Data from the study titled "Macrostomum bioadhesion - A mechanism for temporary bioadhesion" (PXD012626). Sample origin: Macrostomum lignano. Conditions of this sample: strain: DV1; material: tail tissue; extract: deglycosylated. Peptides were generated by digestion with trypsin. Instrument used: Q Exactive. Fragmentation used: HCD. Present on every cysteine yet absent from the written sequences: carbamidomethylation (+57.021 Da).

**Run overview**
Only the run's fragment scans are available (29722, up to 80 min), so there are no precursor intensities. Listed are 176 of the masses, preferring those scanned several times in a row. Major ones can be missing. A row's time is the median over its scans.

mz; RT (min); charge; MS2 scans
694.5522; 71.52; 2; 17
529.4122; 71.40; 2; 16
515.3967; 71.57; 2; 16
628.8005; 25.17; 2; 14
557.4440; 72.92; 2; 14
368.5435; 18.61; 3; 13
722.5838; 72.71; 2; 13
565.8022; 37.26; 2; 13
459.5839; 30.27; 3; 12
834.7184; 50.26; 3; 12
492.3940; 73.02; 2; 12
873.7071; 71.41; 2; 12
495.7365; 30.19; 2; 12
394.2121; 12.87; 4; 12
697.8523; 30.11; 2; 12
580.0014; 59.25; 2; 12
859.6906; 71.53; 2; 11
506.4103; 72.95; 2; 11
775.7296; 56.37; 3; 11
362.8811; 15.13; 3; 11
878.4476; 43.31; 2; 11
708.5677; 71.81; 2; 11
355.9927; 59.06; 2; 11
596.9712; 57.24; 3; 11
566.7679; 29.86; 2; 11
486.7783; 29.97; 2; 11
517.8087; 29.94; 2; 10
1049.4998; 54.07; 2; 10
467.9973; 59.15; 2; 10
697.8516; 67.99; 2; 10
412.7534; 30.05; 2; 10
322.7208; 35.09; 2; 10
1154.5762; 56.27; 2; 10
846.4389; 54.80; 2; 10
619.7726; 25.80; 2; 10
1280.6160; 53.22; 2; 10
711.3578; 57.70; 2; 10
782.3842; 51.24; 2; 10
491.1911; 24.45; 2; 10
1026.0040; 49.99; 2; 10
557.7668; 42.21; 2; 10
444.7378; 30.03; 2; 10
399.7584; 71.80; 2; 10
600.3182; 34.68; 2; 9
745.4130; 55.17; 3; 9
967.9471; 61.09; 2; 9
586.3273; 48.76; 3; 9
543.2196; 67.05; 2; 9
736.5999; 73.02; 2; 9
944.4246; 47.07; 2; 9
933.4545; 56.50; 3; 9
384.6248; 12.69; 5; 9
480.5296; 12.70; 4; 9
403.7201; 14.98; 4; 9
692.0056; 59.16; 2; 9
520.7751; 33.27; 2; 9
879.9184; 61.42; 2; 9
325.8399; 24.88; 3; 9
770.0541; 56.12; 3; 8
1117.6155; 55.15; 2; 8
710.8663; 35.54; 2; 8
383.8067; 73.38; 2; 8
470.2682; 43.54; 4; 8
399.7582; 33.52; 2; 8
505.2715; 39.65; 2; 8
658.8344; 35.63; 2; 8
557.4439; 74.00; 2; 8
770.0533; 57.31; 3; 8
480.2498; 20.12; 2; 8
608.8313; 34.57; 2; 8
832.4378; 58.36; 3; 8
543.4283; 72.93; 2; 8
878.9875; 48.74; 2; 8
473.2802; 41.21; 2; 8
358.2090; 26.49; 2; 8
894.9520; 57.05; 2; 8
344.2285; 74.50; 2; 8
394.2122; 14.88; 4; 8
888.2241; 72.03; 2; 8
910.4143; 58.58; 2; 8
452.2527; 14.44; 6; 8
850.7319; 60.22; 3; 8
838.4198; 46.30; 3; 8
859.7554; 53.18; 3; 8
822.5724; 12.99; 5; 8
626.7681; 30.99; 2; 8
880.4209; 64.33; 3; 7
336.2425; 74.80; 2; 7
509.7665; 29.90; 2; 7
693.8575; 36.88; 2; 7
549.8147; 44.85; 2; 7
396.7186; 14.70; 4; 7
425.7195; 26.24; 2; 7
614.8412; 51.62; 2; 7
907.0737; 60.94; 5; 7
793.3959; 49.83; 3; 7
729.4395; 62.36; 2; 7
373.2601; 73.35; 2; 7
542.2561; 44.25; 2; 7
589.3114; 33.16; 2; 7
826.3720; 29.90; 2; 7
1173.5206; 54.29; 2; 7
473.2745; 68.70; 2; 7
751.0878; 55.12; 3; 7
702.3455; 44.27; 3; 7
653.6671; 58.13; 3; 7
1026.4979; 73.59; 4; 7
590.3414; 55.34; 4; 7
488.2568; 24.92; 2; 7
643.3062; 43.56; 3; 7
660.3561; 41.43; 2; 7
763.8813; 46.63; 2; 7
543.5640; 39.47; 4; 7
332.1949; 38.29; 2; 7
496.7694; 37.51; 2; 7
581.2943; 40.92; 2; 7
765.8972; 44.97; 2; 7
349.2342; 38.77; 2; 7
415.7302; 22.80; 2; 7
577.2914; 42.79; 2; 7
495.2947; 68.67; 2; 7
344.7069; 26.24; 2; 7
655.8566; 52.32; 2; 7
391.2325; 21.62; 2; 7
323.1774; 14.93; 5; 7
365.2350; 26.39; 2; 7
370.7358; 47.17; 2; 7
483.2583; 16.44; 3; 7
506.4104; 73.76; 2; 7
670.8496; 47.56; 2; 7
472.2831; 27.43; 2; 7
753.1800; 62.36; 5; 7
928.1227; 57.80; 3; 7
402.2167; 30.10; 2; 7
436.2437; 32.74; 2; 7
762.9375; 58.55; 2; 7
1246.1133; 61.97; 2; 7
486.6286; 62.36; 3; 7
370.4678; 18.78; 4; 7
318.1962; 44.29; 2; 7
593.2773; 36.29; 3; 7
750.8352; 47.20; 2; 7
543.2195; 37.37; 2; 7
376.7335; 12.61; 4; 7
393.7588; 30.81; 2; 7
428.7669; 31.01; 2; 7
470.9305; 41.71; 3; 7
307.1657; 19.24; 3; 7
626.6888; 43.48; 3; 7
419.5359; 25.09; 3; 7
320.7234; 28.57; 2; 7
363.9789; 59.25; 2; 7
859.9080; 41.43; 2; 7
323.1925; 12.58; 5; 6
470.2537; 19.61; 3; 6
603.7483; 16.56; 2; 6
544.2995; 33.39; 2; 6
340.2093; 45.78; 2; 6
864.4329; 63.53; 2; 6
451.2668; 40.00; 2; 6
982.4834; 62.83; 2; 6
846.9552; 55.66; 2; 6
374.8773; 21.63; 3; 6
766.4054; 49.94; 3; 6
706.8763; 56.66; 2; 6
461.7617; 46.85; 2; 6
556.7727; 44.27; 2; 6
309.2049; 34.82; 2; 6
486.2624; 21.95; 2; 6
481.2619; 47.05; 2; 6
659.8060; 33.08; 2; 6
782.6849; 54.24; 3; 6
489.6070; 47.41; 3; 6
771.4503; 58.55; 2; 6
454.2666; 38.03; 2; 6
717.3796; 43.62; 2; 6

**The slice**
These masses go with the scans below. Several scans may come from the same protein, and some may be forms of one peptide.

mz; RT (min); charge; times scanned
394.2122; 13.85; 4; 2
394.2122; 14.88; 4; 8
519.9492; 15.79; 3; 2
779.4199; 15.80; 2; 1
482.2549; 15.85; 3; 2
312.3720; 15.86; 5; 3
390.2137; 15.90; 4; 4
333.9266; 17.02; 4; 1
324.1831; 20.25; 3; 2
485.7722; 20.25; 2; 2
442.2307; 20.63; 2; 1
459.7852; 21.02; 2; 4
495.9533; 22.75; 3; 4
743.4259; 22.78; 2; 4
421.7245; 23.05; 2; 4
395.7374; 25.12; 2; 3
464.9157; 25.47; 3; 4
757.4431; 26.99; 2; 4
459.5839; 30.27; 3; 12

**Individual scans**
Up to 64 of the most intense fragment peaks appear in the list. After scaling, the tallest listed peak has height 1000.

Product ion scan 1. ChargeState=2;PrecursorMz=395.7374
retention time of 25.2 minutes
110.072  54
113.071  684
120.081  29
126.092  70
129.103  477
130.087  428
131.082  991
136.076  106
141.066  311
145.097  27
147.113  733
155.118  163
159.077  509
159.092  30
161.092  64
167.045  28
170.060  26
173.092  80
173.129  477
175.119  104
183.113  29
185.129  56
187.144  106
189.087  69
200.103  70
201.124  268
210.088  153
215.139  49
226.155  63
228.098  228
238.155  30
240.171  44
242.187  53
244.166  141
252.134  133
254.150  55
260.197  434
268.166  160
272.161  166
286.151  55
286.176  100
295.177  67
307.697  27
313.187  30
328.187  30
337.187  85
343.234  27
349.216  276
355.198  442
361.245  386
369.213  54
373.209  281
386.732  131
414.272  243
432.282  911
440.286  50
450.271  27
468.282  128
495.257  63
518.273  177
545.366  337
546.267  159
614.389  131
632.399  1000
Candidate peptides:
1. GTSLATIK - 0.99
Protein: H15 domain-containing protein (BOX15_Mlig032874g3, A0A267FX60)
Fragment annotation: 129.103 = y1-H2O; 130.087 = y1-NH3; 131.082 = a2; 141.066 = b2-H2O; 145.097 = internal AT-CO; 147.113 = y1; 159.077 = b2; 161.092 = internal TS-CO; 173.092 = internal AT; 173.129 = internal SL-CO; 183.113 = internal SL-H2O; 185.129 = internal LA; 187.144 = internal TI-CO; 189.087 = internal TS; 201.124 = internal SL; 215.139 = internal TI; 228.098 = b3-H2O; 242.187 = y2-H2O; 254.150 = internal SLA-H2O; 260.197 = y2; 268.166 = internal LAT-H2O; 272.161 = internal SLA; 286.176 = internal LAT; 307.697 = y6-H2O^2; 343.234 = y3-H2O; 361.245 = y3; 373.209 = internal TSLA; 386.732 = precursor-H2O^2; 414.272 = y4-H2O; 432.282 = y4; 545.366 = y5; 614.389 = y6-H2O; 632.399 = y6

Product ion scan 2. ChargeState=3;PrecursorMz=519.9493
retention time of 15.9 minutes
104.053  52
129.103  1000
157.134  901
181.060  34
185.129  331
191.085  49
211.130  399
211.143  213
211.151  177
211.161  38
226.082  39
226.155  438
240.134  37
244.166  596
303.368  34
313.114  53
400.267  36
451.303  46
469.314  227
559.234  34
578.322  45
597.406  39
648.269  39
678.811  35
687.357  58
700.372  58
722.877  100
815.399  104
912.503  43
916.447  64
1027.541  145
Candidate peptides:
1. LASMKDDAEKPKPK - 0.99
Protein: H15 domain-containing protein (BOX15_Mlig032874g3, A0A267FX60)
Fragment annotation: 104.053 = imm M; 129.103 = y1-H2O; 157.134 = a2; 185.129 = b2; 226.155 = y2-H2O; 244.166 = y2; 451.303 = y4-H2O; 469.314 = y4; 578.322 = y10^2; 597.406 = y5; 687.357 = y12^2; 722.877 = y13^2; 1027.541 = y9
Another precursor seems to contribute: AIENSQTDGQDRPK (3+), giving 400.267 = y3; 700.372 = y6; 815.399 = y7; 916.447 = y8

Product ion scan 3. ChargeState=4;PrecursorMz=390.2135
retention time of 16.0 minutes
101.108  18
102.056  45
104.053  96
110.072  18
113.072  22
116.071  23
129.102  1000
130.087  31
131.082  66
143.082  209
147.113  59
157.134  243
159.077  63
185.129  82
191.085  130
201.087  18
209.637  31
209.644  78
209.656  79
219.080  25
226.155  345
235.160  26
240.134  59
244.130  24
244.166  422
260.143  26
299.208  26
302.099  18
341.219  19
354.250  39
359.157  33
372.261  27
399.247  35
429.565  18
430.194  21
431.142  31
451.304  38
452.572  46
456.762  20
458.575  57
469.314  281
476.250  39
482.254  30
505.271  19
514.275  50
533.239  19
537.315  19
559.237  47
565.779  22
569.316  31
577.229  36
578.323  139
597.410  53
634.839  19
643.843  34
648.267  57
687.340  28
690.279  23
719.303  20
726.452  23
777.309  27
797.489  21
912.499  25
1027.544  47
Same neutral mass as scan 2, at another charge and at about the same time. The peaks in common include scan 2's b2, y2, y4, y5, y9 and y10^2.
Candidate peptides:
1. LASMKDDAEKPKPK - 0.99
Protein: H15 domain-containing protein (BOX15_Mlig032874g3, A0A267FX60)
Fragment annotation: 101.108 = imm K; 102.056 = imm E; 104.053 = imm M; 129.102 = y1-H2O; 130.087 = y1-NH3; 131.082 = internal AS-CO; 147.113 = y1; 157.134 = a2; 159.077 = internal AS; 185.129 = b2; 191.085 = internal SM-CO; 201.087 = internal AE; 219.080 = internal SM; 226.155 = y2-H2O; 235.160 = y4^2; 244.130 = internal KD; 244.166 = y2; 260.143 = internal MK; 299.208 = y5^2; 302.099 = internal DDA; 354.250 = y3-H2O; 359.157 = internal KDD; 372.261 = y3; 399.247 = y7^2; 429.565 = y11^3; 430.194 = internal KDDA; 431.142 = internal DDAE; 451.304 = y4-H2O; 456.762 = y8^2; 458.575 = y12^3; 469.314 = y4; 482.254 = y13^3; 505.271 = y9-H2O^2; 514.275 = y9^2; 569.316 = y10-H2O^2; 578.323 = y10^2; 597.410 = y5; 634.839 = y11-H2O^2; 643.843 = y11^2; 726.452 = y6; 797.489 = y7; 1027.544 = y9

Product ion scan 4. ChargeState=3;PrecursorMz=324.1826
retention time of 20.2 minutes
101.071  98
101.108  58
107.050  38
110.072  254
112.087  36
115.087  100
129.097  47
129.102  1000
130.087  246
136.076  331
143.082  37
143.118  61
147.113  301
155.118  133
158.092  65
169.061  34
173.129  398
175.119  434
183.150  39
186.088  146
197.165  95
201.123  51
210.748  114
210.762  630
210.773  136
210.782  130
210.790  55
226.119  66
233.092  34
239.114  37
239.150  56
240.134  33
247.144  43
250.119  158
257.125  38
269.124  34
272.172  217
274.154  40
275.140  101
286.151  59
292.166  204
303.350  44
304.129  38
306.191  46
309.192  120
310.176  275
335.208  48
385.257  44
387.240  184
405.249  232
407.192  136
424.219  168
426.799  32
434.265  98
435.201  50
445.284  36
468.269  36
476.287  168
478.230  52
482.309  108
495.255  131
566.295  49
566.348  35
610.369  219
Candidate peptides:
1. KYIAANYK - 0.99
Protein: H15 domain-containing protein (BOX15_Mlig032874g3, A0A267FX60)
Fragment annotation: 101.108 = a1; 129.102 = y1-H2O; 130.087 = y1-NH3; 136.076 = imm Y; 147.113 = y1; 257.125 = internal AAN; 274.154 = b2-H2O; 275.140 = b2-NH3; 292.166 = b2; 310.176 = y2; 387.240 = b3-H2O; 405.249 = b3; 407.192 = y3-NH3; 424.219 = y3; 476.287 = b4; 478.230 = y4-NH3; 495.255 = y4; 566.295 = y5

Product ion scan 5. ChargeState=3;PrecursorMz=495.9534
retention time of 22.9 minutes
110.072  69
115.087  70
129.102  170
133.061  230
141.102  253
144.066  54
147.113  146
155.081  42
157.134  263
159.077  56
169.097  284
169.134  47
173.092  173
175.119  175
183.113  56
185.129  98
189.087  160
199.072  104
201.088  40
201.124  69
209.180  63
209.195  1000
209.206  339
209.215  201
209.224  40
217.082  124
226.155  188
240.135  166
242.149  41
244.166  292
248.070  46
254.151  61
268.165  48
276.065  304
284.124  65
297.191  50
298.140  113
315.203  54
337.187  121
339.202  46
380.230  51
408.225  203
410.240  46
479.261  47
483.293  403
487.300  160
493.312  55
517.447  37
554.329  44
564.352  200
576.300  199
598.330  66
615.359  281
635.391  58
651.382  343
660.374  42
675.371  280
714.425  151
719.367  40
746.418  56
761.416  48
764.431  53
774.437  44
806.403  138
Candidate peptides:
1. EAPKPVAAAPAPAAPK - 0.99
Protein: a variant or close relative of H15 domain-containing protein (BOX15_Mlig032874g3, A0A267FX60)
Fragment annotation: 129.102 = y1-H2O; 147.113 = y1; 173.092 = a2; 201.088 = b2; 226.155 = y2-H2O; 240.135 = internal AAP; 242.149 = y5^2; 244.166 = y2; 268.165 = internal PVA; 297.191 = y3-H2O; 298.140 = b3; 315.203 = y3; 337.187 = internal APAP; 339.202 = internal PVAA; 408.225 = b4-H2O; 410.240 = internal PVAAA; 483.293 = y5; 493.312 = internal PKPVA; 554.329 = y6; 564.352 = internal PKPVAA; 651.382 = y7; 746.418 = b8-H2O; 764.431 = b8

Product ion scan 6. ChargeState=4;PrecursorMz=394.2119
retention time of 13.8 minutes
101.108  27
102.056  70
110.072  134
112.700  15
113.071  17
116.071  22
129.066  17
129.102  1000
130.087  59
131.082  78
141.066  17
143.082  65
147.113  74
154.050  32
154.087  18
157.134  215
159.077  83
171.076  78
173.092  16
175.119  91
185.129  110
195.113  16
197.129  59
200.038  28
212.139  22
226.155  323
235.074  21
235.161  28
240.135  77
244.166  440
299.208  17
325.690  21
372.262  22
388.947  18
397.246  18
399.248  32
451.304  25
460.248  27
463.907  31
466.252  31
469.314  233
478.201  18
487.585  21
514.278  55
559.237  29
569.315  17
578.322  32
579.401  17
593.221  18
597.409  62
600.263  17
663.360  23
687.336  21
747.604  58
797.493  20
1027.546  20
Compared with scan 2, the neutral mass is about 15.99 Da heavier. Recurring here: that scan's b2, y2, y4, y5, y9 and y10^2.
Candidate peptides:
1. LASM[+15.9949]KDDAEKPKPK - 0.99
Protein: H15 domain-containing protein (BOX15_Mlig032874g3, A0A267FX60)
Fragment annotation: 101.108 = imm K; 102.056 = imm E; 129.102 = y1-H2O; 130.087 = y1-NH3; 147.113 = y1; 157.134 = a2; 185.129 = b2; 226.155 = y2-H2O; 235.161 = y4^2; 244.166 = y2; 299.208 = y5^2; 372.262 = y3; 399.248 = y7^2; 451.304 = y4-H2O; 463.907 = y12^3; 469.314 = y4; 478.201 = internal SM[+15.9949]KD; 487.585 = y13^3; 514.278 = y9^2; 569.315 = y10-H2O^2; 578.322 = y10^2; 597.409 = y5; 797.493 = y7; 1027.546 = y9

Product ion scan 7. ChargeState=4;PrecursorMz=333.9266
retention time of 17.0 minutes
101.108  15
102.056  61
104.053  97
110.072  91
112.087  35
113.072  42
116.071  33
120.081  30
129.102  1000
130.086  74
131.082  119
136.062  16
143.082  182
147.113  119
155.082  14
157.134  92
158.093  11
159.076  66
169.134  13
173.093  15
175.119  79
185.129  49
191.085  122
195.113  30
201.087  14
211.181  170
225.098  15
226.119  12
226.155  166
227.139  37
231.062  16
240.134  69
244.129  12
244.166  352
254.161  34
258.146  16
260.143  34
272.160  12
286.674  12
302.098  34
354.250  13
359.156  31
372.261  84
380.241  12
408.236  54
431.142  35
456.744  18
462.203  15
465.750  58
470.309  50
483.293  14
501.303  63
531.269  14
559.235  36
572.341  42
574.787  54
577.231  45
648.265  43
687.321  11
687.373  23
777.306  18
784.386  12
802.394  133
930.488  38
Against scan 3, this peptide measures about 225.15 Da lighter. Shared peaks include scan 3's b2, y1, y2 and y3. Shifted by that mass, divided by the ion's charge: that scan's y6 to 501.303 (y4 here), y7 to 572.341 (y5 here), y7^2 to 286.674 (y5^2 here), y9 to 802.394 (y7 here), y10^2 to 465.750 (y8^2 here).
Candidate peptides:
1. LASMKDDAEKPK - 0.99
Protein: H15 domain-containing protein (BOX15_Mlig032874g3, A0A267FX60)
Fragment annotation: 101.108 = imm K; 102.056 = imm E; 104.053 = imm M; 129.102 = y1-H2O; 130.086 = y1-NH3; 147.113 = y1; 157.134 = a2; 185.129 = b2; 226.155 = y2-H2O; 227.139 = y2-NH3; 244.166 = y2; 272.160 = b3; 286.674 = y5^2; 302.098 = internal DDA; 354.250 = y3-H2O; 359.156 = internal KDD; 372.261 = y3; 431.142 = internal DDAE; 456.744 = y8-H2O^2; 462.203 = internal SMKD; 465.750 = y8^2; 483.293 = y4-H2O; 501.303 = y4; 531.269 = y9^2; 572.341 = y5; 574.787 = y10^2; 687.373 = y6; 784.386 = y7-H2O; 802.394 = y7; 930.488 = y8

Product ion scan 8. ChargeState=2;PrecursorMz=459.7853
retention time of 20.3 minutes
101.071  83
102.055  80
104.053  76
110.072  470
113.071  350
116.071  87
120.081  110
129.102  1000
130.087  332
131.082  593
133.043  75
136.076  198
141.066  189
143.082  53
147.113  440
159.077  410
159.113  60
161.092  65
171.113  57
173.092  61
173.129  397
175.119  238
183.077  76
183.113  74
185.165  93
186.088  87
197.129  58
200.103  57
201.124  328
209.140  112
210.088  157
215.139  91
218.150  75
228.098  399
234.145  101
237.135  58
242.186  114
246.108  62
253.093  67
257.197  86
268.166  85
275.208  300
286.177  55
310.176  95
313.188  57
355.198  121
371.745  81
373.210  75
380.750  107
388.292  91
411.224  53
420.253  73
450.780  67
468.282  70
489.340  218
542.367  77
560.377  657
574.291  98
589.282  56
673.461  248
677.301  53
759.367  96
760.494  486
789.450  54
Relative to scan 1, the neutral mass is about 128.10 Da heavier. Shared peaks include that scan's b2 and y1. Moved by the same mass: scan 1's y2 to 388.292 (y3 here), y3 to 489.340 (y4 here), y4 to 560.377 (y5 here), y5 to 673.461 (y6 here), y6 to 760.494 (y7 here).
Candidate peptides:
1. GTSLATIKK - 0.99
Protein: H15 domain-containing protein (BOX15_Mlig032874g3, A0A267FX60)
Fragment annotation: 129.102 = y1-H2O; 130.087 = y1-NH3; 131.082 = a2; 141.066 = b2-H2O; 147.113 = y1; 159.077 = b2; 173.092 = internal AT; 173.129 = internal SL-CO; 183.113 = internal SL-H2O; 197.129 = internal TI-H2O; 201.124 = internal SL; 215.139 = internal TI; 228.098 = b3-H2O; 242.186 = internal IK; 246.108 = b3; 257.197 = y2-H2O; 268.166 = internal LAT-H2O; 275.208 = y2; 286.177 = internal LAT; 371.745 = y7-H2O^2; 373.210 = internal TSLA; 380.750 = y7^2; 388.292 = y3; 450.780 = precursor-H2O^2; 489.340 = y4; 542.367 = y5-H2O; 560.377 = y5; 673.461 = y6; 760.494 = y7

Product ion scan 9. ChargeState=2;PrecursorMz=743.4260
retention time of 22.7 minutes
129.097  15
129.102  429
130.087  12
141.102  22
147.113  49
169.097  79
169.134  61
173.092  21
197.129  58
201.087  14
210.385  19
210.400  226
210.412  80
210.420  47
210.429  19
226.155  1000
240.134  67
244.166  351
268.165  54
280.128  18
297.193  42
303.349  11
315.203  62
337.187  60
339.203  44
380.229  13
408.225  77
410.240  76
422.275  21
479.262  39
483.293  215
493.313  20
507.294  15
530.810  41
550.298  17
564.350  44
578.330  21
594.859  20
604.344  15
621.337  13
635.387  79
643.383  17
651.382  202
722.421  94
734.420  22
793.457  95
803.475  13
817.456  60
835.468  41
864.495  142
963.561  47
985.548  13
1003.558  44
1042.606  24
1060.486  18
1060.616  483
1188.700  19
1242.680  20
Same neutral mass as scan 5, at another charge and at about the same time. Recurring here: scan 5's b2, y1, y2, y3, y5 and y7.
Candidate peptides:
1. EAPKPVAAAPAPAAPK - 0.99
Protein: a variant or close relative of H15 domain-containing protein (BOX15_Mlig032874g3, A0A267FX60)
Fragment annotation: 129.102 = y1-H2O; 130.087 = y1-NH3; 141.102 = internal AP-CO; 147.113 = y1; 169.097 = internal AP; 169.134 = internal PV-CO; 173.092 = a2; 197.129 = internal PV; 201.087 = b2; 226.155 = y2-H2O; 240.134 = internal AAP; 244.166 = y2; 268.165 = internal PVA; 280.128 = b3-H2O; 297.193 = y3-H2O; 315.203 = y3; 337.187 = internal APAP; 339.203 = internal PVAA; 408.225 = b4-H2O; 410.240 = internal PVAAA; 422.275 = internal PKPV; 483.293 = y5; 493.313 = internal PKPVA; 507.294 = internal PVAAAP; 530.810 = y12^2; 564.350 = internal PKPVAA; 594.859 = y13^2; 604.344 = b6-H2O; 643.383 = y14^2; 651.382 = y7; 722.421 = y8; 734.420 = precursor-H2O^2; 793.457 = y9; 817.456 = b9-H2O; 835.468 = b9; 864.495 = y10; 963.561 = y11; 985.548 = b11-H2O; 1003.558 = b11; 1060.616 = y12; 1188.700 = y13; 1242.680 = b14

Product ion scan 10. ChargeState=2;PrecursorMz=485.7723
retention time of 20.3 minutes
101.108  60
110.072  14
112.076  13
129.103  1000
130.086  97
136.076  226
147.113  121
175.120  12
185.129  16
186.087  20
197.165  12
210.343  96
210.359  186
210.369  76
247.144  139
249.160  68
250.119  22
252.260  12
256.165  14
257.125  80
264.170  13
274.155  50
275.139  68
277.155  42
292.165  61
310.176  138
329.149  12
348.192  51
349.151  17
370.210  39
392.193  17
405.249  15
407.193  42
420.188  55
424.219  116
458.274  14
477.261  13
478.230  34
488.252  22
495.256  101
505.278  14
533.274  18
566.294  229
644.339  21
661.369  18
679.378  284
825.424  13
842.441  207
Same neutral mass as scan 4, in a different charge state and at about the same time. The peaks in common include scan 4's b2, b3, y1, y2, y3, y4 and y5.
Candidate peptides:
1. KYIAANYK - 0.99
Protein: H15 domain-containing protein (BOX15_Mlig032874g3, A0A267FX60)
Fragment annotation: 101.108 = a1; 129.103 = y1-H2O; 130.086 = y1-NH3; 136.076 = imm Y; 147.113 = y1; 185.129 = internal IA; 186.087 = internal AN; 249.160 = internal YI-CO; 256.165 = internal IAA; 257.125 = internal AAN; 264.170 = a2; 274.155 = b2-H2O; 275.139 = b2-NH3; 277.155 = internal YI; 292.165 = b2; 310.176 = y2; 348.192 = internal YIA; 349.151 = internal ANY; 370.210 = internal IAAN; 405.249 = b3; 407.193 = y3-NH3; 420.188 = internal AANY; 424.219 = y3; 458.274 = b4-H2O; 477.261 = precursor-NH3^2; 478.230 = y4-NH3; 495.256 = y4; 566.294 = y5; 644.339 = b6-NH3; 661.369 = b6; 679.378 = y6; 842.441 = y7

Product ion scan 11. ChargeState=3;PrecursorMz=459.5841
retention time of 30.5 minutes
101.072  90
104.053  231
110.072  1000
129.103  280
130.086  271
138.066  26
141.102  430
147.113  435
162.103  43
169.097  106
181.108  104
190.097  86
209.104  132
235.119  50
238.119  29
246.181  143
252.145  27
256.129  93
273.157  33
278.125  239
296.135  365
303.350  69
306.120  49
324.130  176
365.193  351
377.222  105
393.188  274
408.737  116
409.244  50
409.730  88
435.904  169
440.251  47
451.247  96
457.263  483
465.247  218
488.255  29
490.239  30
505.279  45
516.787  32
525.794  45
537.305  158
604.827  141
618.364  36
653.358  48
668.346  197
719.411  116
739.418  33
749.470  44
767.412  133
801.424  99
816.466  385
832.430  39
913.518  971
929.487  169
Candidate peptides:
1. APSAHPPTLQMVK - 0.99
Protein: H15 domain-containing protein (BOX15_Mlig032874g3, A0A267FX60)
Fragment annotation: 101.072 = imm Q; 104.053 = imm M; 110.072 = imm H; 129.103 = y1-H2O; 130.086 = y1-NH3; 141.102 = a2; 147.113 = y1; 169.097 = b2; 181.108 = internal AH-CO; 209.104 = internal AH; 235.119 = internal HP; 238.119 = b3-H2O; 246.181 = y2; 256.129 = b3; 278.125 = internal SAH-H2O; 296.135 = internal SAH; 377.222 = y3; 393.188 = internal PSAH; 408.737 = y7^2; 409.244 = internal PPTL; 435.904 = y12^3; 440.251 = internal PTLQ; 457.263 = y8^2; 488.255 = y4-NH3; 490.239 = internal PSAHP; 505.279 = y4; 516.787 = y9-H2O^2; 525.794 = y9^2; 537.305 = internal PPTLQ; 604.827 = y11^2; 618.364 = y5; 653.358 = y12^2; 668.346 = internal PPTLQM; 719.411 = y6; 816.466 = y7; 913.518 = y8

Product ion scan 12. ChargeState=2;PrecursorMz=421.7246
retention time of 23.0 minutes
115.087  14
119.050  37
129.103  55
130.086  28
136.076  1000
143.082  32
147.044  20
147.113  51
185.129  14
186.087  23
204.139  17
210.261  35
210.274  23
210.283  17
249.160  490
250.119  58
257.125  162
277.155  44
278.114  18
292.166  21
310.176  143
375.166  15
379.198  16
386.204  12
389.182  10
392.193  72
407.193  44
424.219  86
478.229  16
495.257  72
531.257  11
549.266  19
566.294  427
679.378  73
Compared with scan 4, this peptide measures about 128.09 Da lighter. Recurring here: that scan's y1, y2, y3, y4 and y5. Moved by the same mass: scan 4's b3 to 277.155 (b2 here).
Candidate peptides:
1. YIAANYK - 0.99
Protein: H15 domain-containing protein (BOX15_Mlig032874g3, A0A267FX60)
Fragment annotation: 115.087 = internal AA-CO; 129.103 = y1-H2O; 130.086 = y1-NH3; 136.076 = imm Y; 143.082 = internal AA; 147.113 = y1; 185.129 = internal IA; 186.087 = internal AN; 249.160 = a2; 250.119 = internal NY-CO; 257.125 = internal AAN; 277.155 = b2; 278.114 = internal NY; 292.166 = y2-H2O; 310.176 = y2; 407.193 = y3-NH3; 424.219 = y3; 478.229 = y4-NH3; 495.257 = y4; 549.266 = y5-NH3; 566.294 = y5; 679.378 = y6

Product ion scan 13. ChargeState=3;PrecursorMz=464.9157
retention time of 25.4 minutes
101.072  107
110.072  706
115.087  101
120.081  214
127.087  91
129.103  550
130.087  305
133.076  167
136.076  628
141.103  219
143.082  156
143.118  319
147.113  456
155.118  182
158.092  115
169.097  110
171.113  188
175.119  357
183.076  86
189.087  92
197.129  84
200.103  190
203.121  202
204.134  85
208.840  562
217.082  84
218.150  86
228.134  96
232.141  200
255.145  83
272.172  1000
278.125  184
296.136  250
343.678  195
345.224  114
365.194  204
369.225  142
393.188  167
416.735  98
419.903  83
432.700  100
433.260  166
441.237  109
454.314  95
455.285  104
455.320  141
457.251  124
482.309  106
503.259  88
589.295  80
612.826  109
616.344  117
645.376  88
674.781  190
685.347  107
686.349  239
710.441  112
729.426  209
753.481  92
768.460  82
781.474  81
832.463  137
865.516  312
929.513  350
Against scan 11, the neutral mass is about 15.99 Da heavier. Recurring here: scan 11's b2 and y1. Moved by the same mass, divided by the ion's charge: that scan's y7 to 832.463, y7^2 to 416.735, y8 to 929.513, y11^2 to 612.826, y12^3 to 441.237.
Candidate peptides:
1. APSAHPPTLQM[+15.9949]VK - 0.90
Protein: H15 domain-containing protein (BOX15_Mlig032874g3, A0A267FX60)
Fragment annotation: 101.072 = imm Q; 110.072 = imm H; 129.103 = y1-H2O; 130.087 = y1-NH3; 141.103 = a2; 147.113 = y1; 169.097 = b2; 228.134 = a3; 278.125 = internal SAH-H2O; 296.136 = internal SAH; 393.188 = internal PSAH; 416.735 = y7^2; 441.237 = y12^3; 612.826 = y11^2; 768.460 = y7-CH4SO; 832.463 = y7; 865.516 = y8-CH4SO; 929.513 = y8

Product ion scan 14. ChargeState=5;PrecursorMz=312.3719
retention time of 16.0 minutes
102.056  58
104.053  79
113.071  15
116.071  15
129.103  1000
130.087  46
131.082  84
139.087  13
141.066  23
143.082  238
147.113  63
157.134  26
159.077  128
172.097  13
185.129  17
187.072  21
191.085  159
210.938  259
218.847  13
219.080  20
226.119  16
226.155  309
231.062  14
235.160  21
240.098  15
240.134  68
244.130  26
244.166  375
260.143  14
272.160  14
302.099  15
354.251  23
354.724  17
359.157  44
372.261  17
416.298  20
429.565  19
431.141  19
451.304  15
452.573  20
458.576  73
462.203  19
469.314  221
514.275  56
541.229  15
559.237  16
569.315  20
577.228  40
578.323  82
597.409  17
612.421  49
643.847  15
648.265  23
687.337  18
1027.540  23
Same neutral mass as scan 3, in a different charge state and at about the same time. The peaks in common include that scan's y4^2, y5, y9, y9^2, y10^2, y11^2, y11^3 and y12^3.
Candidate peptides:
1. LASMKDDAEKPKPK - 0.99
Protein: H15 domain-containing protein (BOX15_Mlig032874g3, A0A267FX60)
Fragment annotation: 102.056 = imm E; 104.053 = imm M; 129.103 = y1-H2O; 130.087 = y1-NH3; 147.113 = y1; 157.134 = a2; 185.129 = b2; 226.155 = y2-H2O; 235.160 = y4^2; 244.166 = y2; 272.160 = b3; 302.099 = internal DDA; 354.251 = y3-H2O; 354.724 = y6-H2O^2; 359.157 = internal KDD; 372.261 = y3; 429.565 = y11^3; 431.141 = internal DDAE; 451.304 = y4-H2O; 458.576 = y12^3; 462.203 = internal SMKD; 469.314 = y4; 514.275 = y9^2; 569.315 = y10-H2O^2; 578.323 = y10^2; 597.409 = y5; 643.847 = y11^2; 1027.540 = y9

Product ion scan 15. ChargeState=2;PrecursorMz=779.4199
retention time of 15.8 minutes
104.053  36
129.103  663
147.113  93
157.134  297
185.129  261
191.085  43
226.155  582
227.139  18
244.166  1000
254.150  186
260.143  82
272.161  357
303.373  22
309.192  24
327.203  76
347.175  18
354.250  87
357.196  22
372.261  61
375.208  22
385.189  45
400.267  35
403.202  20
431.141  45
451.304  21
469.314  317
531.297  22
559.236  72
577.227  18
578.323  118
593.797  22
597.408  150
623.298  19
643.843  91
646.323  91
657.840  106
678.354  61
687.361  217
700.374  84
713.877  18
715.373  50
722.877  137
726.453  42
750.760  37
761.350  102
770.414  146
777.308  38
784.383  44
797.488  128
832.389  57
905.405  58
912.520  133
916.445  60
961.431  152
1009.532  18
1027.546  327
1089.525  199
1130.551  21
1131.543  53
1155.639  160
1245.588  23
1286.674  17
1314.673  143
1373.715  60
The same neutral mass as scan 3, in a different charge state and at about the same time. Recurring here: scan 3's y3, y4, y5, y6, y7, y9, y10^2 and y11^2.
Candidate peptides:
1. LASMKDDAEKPKPK - 0.99
Protein: H15 domain-containing protein (BOX15_Mlig032874g3, A0A267FX60)
Fragment annotation: 104.053 = imm M; 129.103 = y1-H2O; 147.113 = y1; 157.134 = a2; 185.129 = b2; 226.155 = y2-H2O; 227.139 = y2-NH3; 244.166 = y2; 254.150 = b3-H2O; 260.143 = internal MK; 272.161 = b3; 347.175 = internal SMK; 354.250 = y3-H2O; 372.261 = y3; 375.208 = a4; 385.189 = b4-H2O; 403.202 = b4; 431.141 = internal DDAE; 451.304 = y4-H2O; 469.314 = y4; 531.297 = b5; 578.323 = y10^2; 593.797 = b11^2; 597.408 = y5; 643.843 = y11^2; 646.323 = b6; 657.840 = b12^2; 678.354 = y12-H2O^2; 687.361 = y12^2; 713.877 = y13-H2O^2; 722.877 = y13^2; 726.453 = y6; 761.350 = b7; 770.414 = precursor-H2O^2; 797.488 = y7; 832.389 = b8; 912.520 = y8; 961.431 = b9; 1009.532 = y9-H2O; 1027.546 = y9; 1089.525 = b10; 1155.639 = y10; 1286.674 = y11; 1314.673 = b12; 1373.715 = y12
Another precursor seems to contribute: AIENSQTDGQDRPK (2+), giving 400.267 = y3; 700.374 = y6; 916.445 = y8; 1131.543 = y10; 1245.588 = y11

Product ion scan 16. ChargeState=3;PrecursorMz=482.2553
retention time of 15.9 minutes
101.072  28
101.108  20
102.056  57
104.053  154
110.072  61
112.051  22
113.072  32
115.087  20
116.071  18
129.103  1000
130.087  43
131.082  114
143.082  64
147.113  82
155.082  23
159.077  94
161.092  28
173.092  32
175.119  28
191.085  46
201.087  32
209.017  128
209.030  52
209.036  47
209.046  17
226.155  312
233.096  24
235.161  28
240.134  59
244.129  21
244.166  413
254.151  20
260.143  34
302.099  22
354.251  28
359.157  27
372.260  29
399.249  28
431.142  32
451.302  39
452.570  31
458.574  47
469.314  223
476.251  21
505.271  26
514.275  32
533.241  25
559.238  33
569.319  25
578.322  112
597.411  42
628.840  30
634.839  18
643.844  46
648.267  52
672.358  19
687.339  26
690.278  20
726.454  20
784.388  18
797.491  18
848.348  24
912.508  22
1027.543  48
Compared with scan 14, this peptide measures about 113.08 Da lighter. Recurring here: that scan's y4, y4^2, y5, y9, y9^2, y10^2, y11^2 and y12^3. Shifted by that mass: that scan's b3 to 159.077 (b2 here).
Candidate peptides:
1. ASMKDDAEKPKPK - 0.99
Protein: H15 domain-containing protein (BOX15_Mlig032874g3, A0A267FX60)
Fragment annotation: 101.108 = imm K; 102.056 = imm E; 104.053 = imm M; 129.103 = y1-H2O; 130.087 = y1-NH3; 131.082 = a2; 147.113 = y1; 159.077 = b2; 173.092 = internal AE-CO; 201.087 = internal AE; 226.155 = y2-H2O; 235.161 = y4^2; 244.129 = internal KD; 244.166 = y2; 260.143 = internal MK; 302.099 = internal DDA; 354.251 = y3-H2O; 359.157 = internal KDD; 372.260 = y3; 399.249 = y7^2; 431.142 = internal DDAE; 451.302 = y4-H2O; 458.574 = y12^3; 469.314 = y4; 476.251 = precursor-H2O^3; 505.271 = y9-H2O^2; 514.275 = y9^2; 533.241 = b5; 569.319 = y10-H2O^2; 578.322 = y10^2; 597.411 = y5; 634.839 = y11-H2O^2; 643.844 = y11^2; 648.267 = b6; 726.454 = y6; 797.491 = y7; 848.348 = b8; 912.508 = y8; 1027.543 = y9

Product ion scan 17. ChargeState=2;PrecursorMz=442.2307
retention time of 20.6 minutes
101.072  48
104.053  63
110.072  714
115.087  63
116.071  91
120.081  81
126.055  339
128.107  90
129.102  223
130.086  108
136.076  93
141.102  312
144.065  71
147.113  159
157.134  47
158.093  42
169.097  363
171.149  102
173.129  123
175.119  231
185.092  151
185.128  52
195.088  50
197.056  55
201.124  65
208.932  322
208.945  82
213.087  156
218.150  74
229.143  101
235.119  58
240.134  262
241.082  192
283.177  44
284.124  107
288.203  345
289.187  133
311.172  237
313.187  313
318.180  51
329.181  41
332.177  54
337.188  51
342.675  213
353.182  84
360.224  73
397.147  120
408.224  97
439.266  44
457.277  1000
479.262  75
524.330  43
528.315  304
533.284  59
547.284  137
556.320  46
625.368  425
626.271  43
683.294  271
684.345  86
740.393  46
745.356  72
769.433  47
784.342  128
Candidate peptides:
1. [+42.0106]-TDPAPAAAK - 0.99
Protein: H15 domain-containing protein (BOX15_Mlig032874g3, A0A267FX60)
Fragment annotation: 116.071 = a1; 129.102 = y1-H2O; 130.086 = y1-NH3; 144.065 = b1; 147.113 = y1; 201.124 = y2-NH3; 218.150 = y2; 229.143 = y5^2; 240.134 = internal APA; 241.082 = b2-H2O; 284.124 = internal DPA; 289.187 = y3; 311.172 = internal APAA; 313.187 = y7^2; 337.188 = internal PAPA; 360.224 = y4; 408.224 = internal PAPAA; 457.277 = y5; 479.262 = internal PAPAAA; 528.315 = y6; 625.368 = y7; 740.393 = y8

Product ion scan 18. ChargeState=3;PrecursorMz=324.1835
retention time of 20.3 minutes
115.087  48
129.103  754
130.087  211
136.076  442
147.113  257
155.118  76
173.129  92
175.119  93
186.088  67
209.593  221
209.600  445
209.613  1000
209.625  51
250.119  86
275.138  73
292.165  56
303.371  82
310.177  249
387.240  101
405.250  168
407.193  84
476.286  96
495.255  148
The same neutral mass as scan 10, at another charge and at about the same time. Recurring here: scan 10's b2, b3, y1, y2 and y4.
Candidate peptides:
1. KYIAANYK - 0.99
Protein: H15 domain-containing protein (BOX15_Mlig032874g3, A0A267FX60)
Fragment annotation: 129.103 = y1-H2O; 130.087 = y1-NH3; 136.076 = imm Y; 147.113 = y1; 275.138 = b2-NH3; 292.165 = b2; 310.177 = y2; 387.240 = b3-H2O; 405.250 = b3; 407.193 = y3-NH3; 476.286 = b4; 495.255 = y4

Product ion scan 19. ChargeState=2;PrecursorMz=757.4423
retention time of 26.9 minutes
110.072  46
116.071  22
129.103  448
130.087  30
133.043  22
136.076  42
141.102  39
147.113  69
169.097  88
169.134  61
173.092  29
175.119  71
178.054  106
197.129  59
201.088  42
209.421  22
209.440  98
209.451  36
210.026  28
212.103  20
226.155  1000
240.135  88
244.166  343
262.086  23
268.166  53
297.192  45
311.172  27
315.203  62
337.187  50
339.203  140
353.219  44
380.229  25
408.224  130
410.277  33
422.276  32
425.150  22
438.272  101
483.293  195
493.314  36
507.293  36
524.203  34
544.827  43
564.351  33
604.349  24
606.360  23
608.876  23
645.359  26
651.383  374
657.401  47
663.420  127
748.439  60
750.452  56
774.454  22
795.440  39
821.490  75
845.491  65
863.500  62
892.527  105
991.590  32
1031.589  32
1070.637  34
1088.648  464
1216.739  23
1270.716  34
Candidate peptides:
1. EAPKPVAAVPAPAAPK - 0.99
Protein: H15 domain-containing protein (BOX15_Mlig032874g3, A0A267FX60)
Fragment annotation: 129.103 = y1-H2O; 130.087 = y1-NH3; 141.102 = internal AP-CO; 147.113 = y1; 169.097 = internal AP; 169.134 = internal PV-CO; 173.092 = a2; 197.129 = internal PV; 201.088 = b2; 226.155 = y2-H2O; 240.135 = internal APA; 244.166 = y2; 268.166 = internal PVA; 297.192 = y3-H2O; 311.172 = internal APAA; 315.203 = y3; 337.187 = internal PAPA; 339.203 = internal PVAA; 408.224 = b4-H2O; 422.276 = internal PKPV; 438.272 = internal PVAAV; 483.293 = y5; 493.314 = internal PKPVA; 507.293 = b11-H2O^2; 544.827 = y12^2; 564.351 = internal PKPVAA; 604.349 = b6-H2O; 608.876 = y13^2; 651.383 = y7; 657.401 = y14^2; 748.439 = precursor-H2O^2; 750.452 = y8; 821.490 = y9; 845.491 = b9-H2O; 863.500 = b9; 892.527 = y10; 991.590 = y11; 1031.589 = b11; 1088.648 = y12; 1216.739 = y13; 1270.716 = b14

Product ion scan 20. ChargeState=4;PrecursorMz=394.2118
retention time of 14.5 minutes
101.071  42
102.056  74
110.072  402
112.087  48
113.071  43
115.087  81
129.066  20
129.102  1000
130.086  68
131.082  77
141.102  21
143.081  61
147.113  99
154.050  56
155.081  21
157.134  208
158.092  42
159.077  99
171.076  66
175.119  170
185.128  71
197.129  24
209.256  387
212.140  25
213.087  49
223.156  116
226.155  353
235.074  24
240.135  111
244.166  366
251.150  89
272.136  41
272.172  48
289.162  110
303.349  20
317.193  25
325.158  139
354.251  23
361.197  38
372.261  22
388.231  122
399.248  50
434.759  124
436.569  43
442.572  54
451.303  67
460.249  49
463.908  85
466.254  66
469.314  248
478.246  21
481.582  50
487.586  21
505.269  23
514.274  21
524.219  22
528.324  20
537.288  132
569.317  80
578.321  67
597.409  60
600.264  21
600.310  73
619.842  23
Same precursor as scan 6. The peaks in common include that scan's y3, y4, y5, y7^2, y9^2, y10^2, y12^3 and y13^3.
Candidate peptides:
1. LASM[+15.9949]KDDAEKPKPK - 0.99
Protein: H15 domain-containing protein (BOX15_Mlig032874g3, A0A267FX60)
Fragment annotation: 102.056 = imm E; 129.102 = y1-H2O; 130.086 = y1-NH3; 147.113 = y1; 157.134 = a2; 185.128 = b2; 226.155 = y2-H2O; 244.166 = y2; 354.251 = y3-H2O; 372.261 = y3; 399.248 = y7^2; 451.303 = y4-H2O; 463.908 = y12^3; 469.314 = y4; 487.586 = y13^3; 505.269 = y9-H2O^2; 514.274 = y9^2; 569.317 = y10-H2O^2; 578.321 = y10^2; 597.409 = y5

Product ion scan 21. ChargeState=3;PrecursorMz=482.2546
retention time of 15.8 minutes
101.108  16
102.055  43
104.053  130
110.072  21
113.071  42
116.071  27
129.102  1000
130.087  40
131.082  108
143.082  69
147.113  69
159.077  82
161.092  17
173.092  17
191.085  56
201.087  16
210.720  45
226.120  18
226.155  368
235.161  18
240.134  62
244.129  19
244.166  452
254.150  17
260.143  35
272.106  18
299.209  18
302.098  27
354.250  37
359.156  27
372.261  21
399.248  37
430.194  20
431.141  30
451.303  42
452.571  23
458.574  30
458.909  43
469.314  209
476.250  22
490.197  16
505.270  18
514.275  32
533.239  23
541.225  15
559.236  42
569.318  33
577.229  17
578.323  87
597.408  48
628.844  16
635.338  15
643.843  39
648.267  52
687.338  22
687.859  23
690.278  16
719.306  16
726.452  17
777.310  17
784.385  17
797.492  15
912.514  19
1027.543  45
Same precursor as scan 16 and at about the same time. Shared peaks include that scan's y7, y7^2, y8, y9, y9^2, y10^2, y11^2 and y12^3.
Candidate peptides:
1. ASMKDDAEKPKPK - 0.99
Protein: H15 domain-containing protein (BOX15_Mlig032874g3, A0A267FX60)
Fragment annotation: 101.108 = imm K; 102.055 = imm E; 104.053 = imm M; 129.102 = y1-H2O; 130.087 = y1-NH3; 131.082 = a2; 147.113 = y1; 159.077 = b2; 173.092 = internal AE-CO; 201.087 = internal AE; 226.155 = y2-H2O; 235.161 = y4^2; 244.129 = internal KD; 244.166 = y2; 260.143 = internal MK; 272.106 = b3-H2O; 299.209 = y5^2; 302.098 = internal DDA; 354.250 = y3-H2O; 359.156 = internal KDD; 372.261 = y3; 399.248 = y7^2; 430.194 = internal KDDA; 431.141 = internal DDAE; 451.303 = y4-H2O; 458.574 = y12^3; 458.909 = y12^3 13C; 469.314 = y4; 476.250 = precursor-H2O^3; 490.197 = internal MKDD; 505.270 = y9-H2O^2; 514.275 = y9^2; 533.239 = b5; 569.318 = y10-H2O^2; 578.323 = y10^2; 597.408 = y5; 643.843 = y11^2; 648.267 = b6; 719.306 = b7; 726.452 = y6; 797.492 = y7; 912.514 = y8; 1027.543 = y9

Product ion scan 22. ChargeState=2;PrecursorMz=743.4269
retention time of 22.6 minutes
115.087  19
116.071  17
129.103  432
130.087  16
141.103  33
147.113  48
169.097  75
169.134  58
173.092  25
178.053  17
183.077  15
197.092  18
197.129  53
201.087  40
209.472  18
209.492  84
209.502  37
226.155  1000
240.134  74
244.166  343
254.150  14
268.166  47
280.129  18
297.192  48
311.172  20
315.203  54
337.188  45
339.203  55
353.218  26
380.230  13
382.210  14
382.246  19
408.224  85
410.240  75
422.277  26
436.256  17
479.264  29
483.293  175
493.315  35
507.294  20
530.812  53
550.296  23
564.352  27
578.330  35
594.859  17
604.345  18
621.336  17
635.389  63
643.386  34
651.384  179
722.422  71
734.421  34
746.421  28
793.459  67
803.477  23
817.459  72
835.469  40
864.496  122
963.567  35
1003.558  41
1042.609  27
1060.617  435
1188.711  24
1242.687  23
The same neutral mass as scan 5, at another charge and at about the same time. The peaks in common include that scan's b2, y1, y2, y3, y5 and y7.
Candidate peptides:
1. EAPKPVAAAPAPAAPK - 0.99
Protein: a variant or close relative of H15 domain-containing protein (BOX15_Mlig032874g3, A0A267FX60)
Fragment annotation: 129.103 = y1-H2O; 130.087 = y1-NH3; 141.103 = internal AP-CO; 147.113 = y1; 169.097 = internal AP; 169.134 = internal PV-CO; 173.092 = a2; 183.077 = b2-H2O; 197.129 = internal PV; 201.087 = b2; 226.155 = y2-H2O; 240.134 = internal AAP; 244.166 = y2; 268.166 = internal PVA; 280.129 = b3-H2O; 297.192 = y3-H2O; 311.172 = internal AAAP; 315.203 = y3; 337.188 = internal APAP; 339.203 = internal PVAA; 408.224 = b4-H2O; 410.240 = internal PVAAA; 422.277 = internal PKPV; 483.293 = y5; 493.315 = internal PKPVA; 507.294 = internal PVAAAP; 530.812 = y12^2; 564.352 = internal PKPVAA; 594.859 = y13^2; 604.345 = b6-H2O; 643.386 = y14^2; 651.384 = y7; 722.422 = y8; 734.421 = precursor-H2O^2; 746.421 = b8-H2O; 793.459 = y9; 817.459 = b9-H2O; 835.469 = b9; 864.496 = y10; 963.567 = y11; 1003.558 = b11; 1060.617 = y12; 1188.711 = y13; 1242.687 = b14

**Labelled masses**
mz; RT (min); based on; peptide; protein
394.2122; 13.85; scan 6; LASM[+15.9949]KDDAEKPKPK; H15 domain-containing protein (A0A267FX60)
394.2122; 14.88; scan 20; LASM[+15.9949]KDDAEKPKPK; H15 domain-containing protein (A0A267FX60)
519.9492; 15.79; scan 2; LASMKDDAEKPKPK; H15 domain-containing protein (A0A267FX60)
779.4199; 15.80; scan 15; LASMKDDAEKPKPK; H15 domain-containing protein (A0A267FX60)
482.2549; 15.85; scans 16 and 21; ASMKDDAEKPKPK; H15 domain-containing protein (A0A267FX60)
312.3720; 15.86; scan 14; LASMKDDAEKPKPK; H15 domain-containing protein (A0A267FX60)
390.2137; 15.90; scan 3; LASMKDDAEKPKPK; H15 domain-containing protein (A0A267FX60)
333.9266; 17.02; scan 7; LASMKDDAEKPK; H15 domain-containing protein (A0A267FX60)
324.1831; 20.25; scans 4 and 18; KYIAANYK; H15 domain-containing protein (A0A267FX60)
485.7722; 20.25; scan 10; KYIAANYK; H15 domain-containing protein (A0A267FX60)
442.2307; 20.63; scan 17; [+42.0106]-TDPAPAAAK; H15 domain-containing protein (A0A267FX60)
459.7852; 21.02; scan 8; GTSLATIKK; H15 domain-containing protein (A0A267FX60)
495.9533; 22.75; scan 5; EAPKPVAAAPAPAAPK; a variant or close relative of H15 domain-containing protein (A0A267FX60)
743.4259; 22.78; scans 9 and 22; EAPKPVAAAPAPAAPK; a variant or close relative of H15 domain-containing protein (A0A267FX60)
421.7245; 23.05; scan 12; YIAANYK; H15 domain-containing protein (A0A267FX60)
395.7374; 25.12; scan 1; GTSLATIK; H15 domain-containing protein (A0A267FX60)
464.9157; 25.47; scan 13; APSAHPPTLQM[+15.9949]VK; H15 domain-containing protein (A0A267FX60)
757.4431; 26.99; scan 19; EAPKPVAAVPAPAAPK; H15 domain-containing protein (A0A267FX60)
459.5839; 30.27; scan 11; APSAHPPTLQMVK; H15 domain-containing protein (A0A267FX60)

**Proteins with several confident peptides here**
- Scans 1, 2, 3, 4, 5, 6, 7, 8, 9, 10, 11, 12, 13, 14, 15, 16, 17, 18, 19, 20, 21 and 22: 11 peptides of H15 domain-containing protein (BOX15_Mlig032874g3, A0A267FX60) or of its close relatives.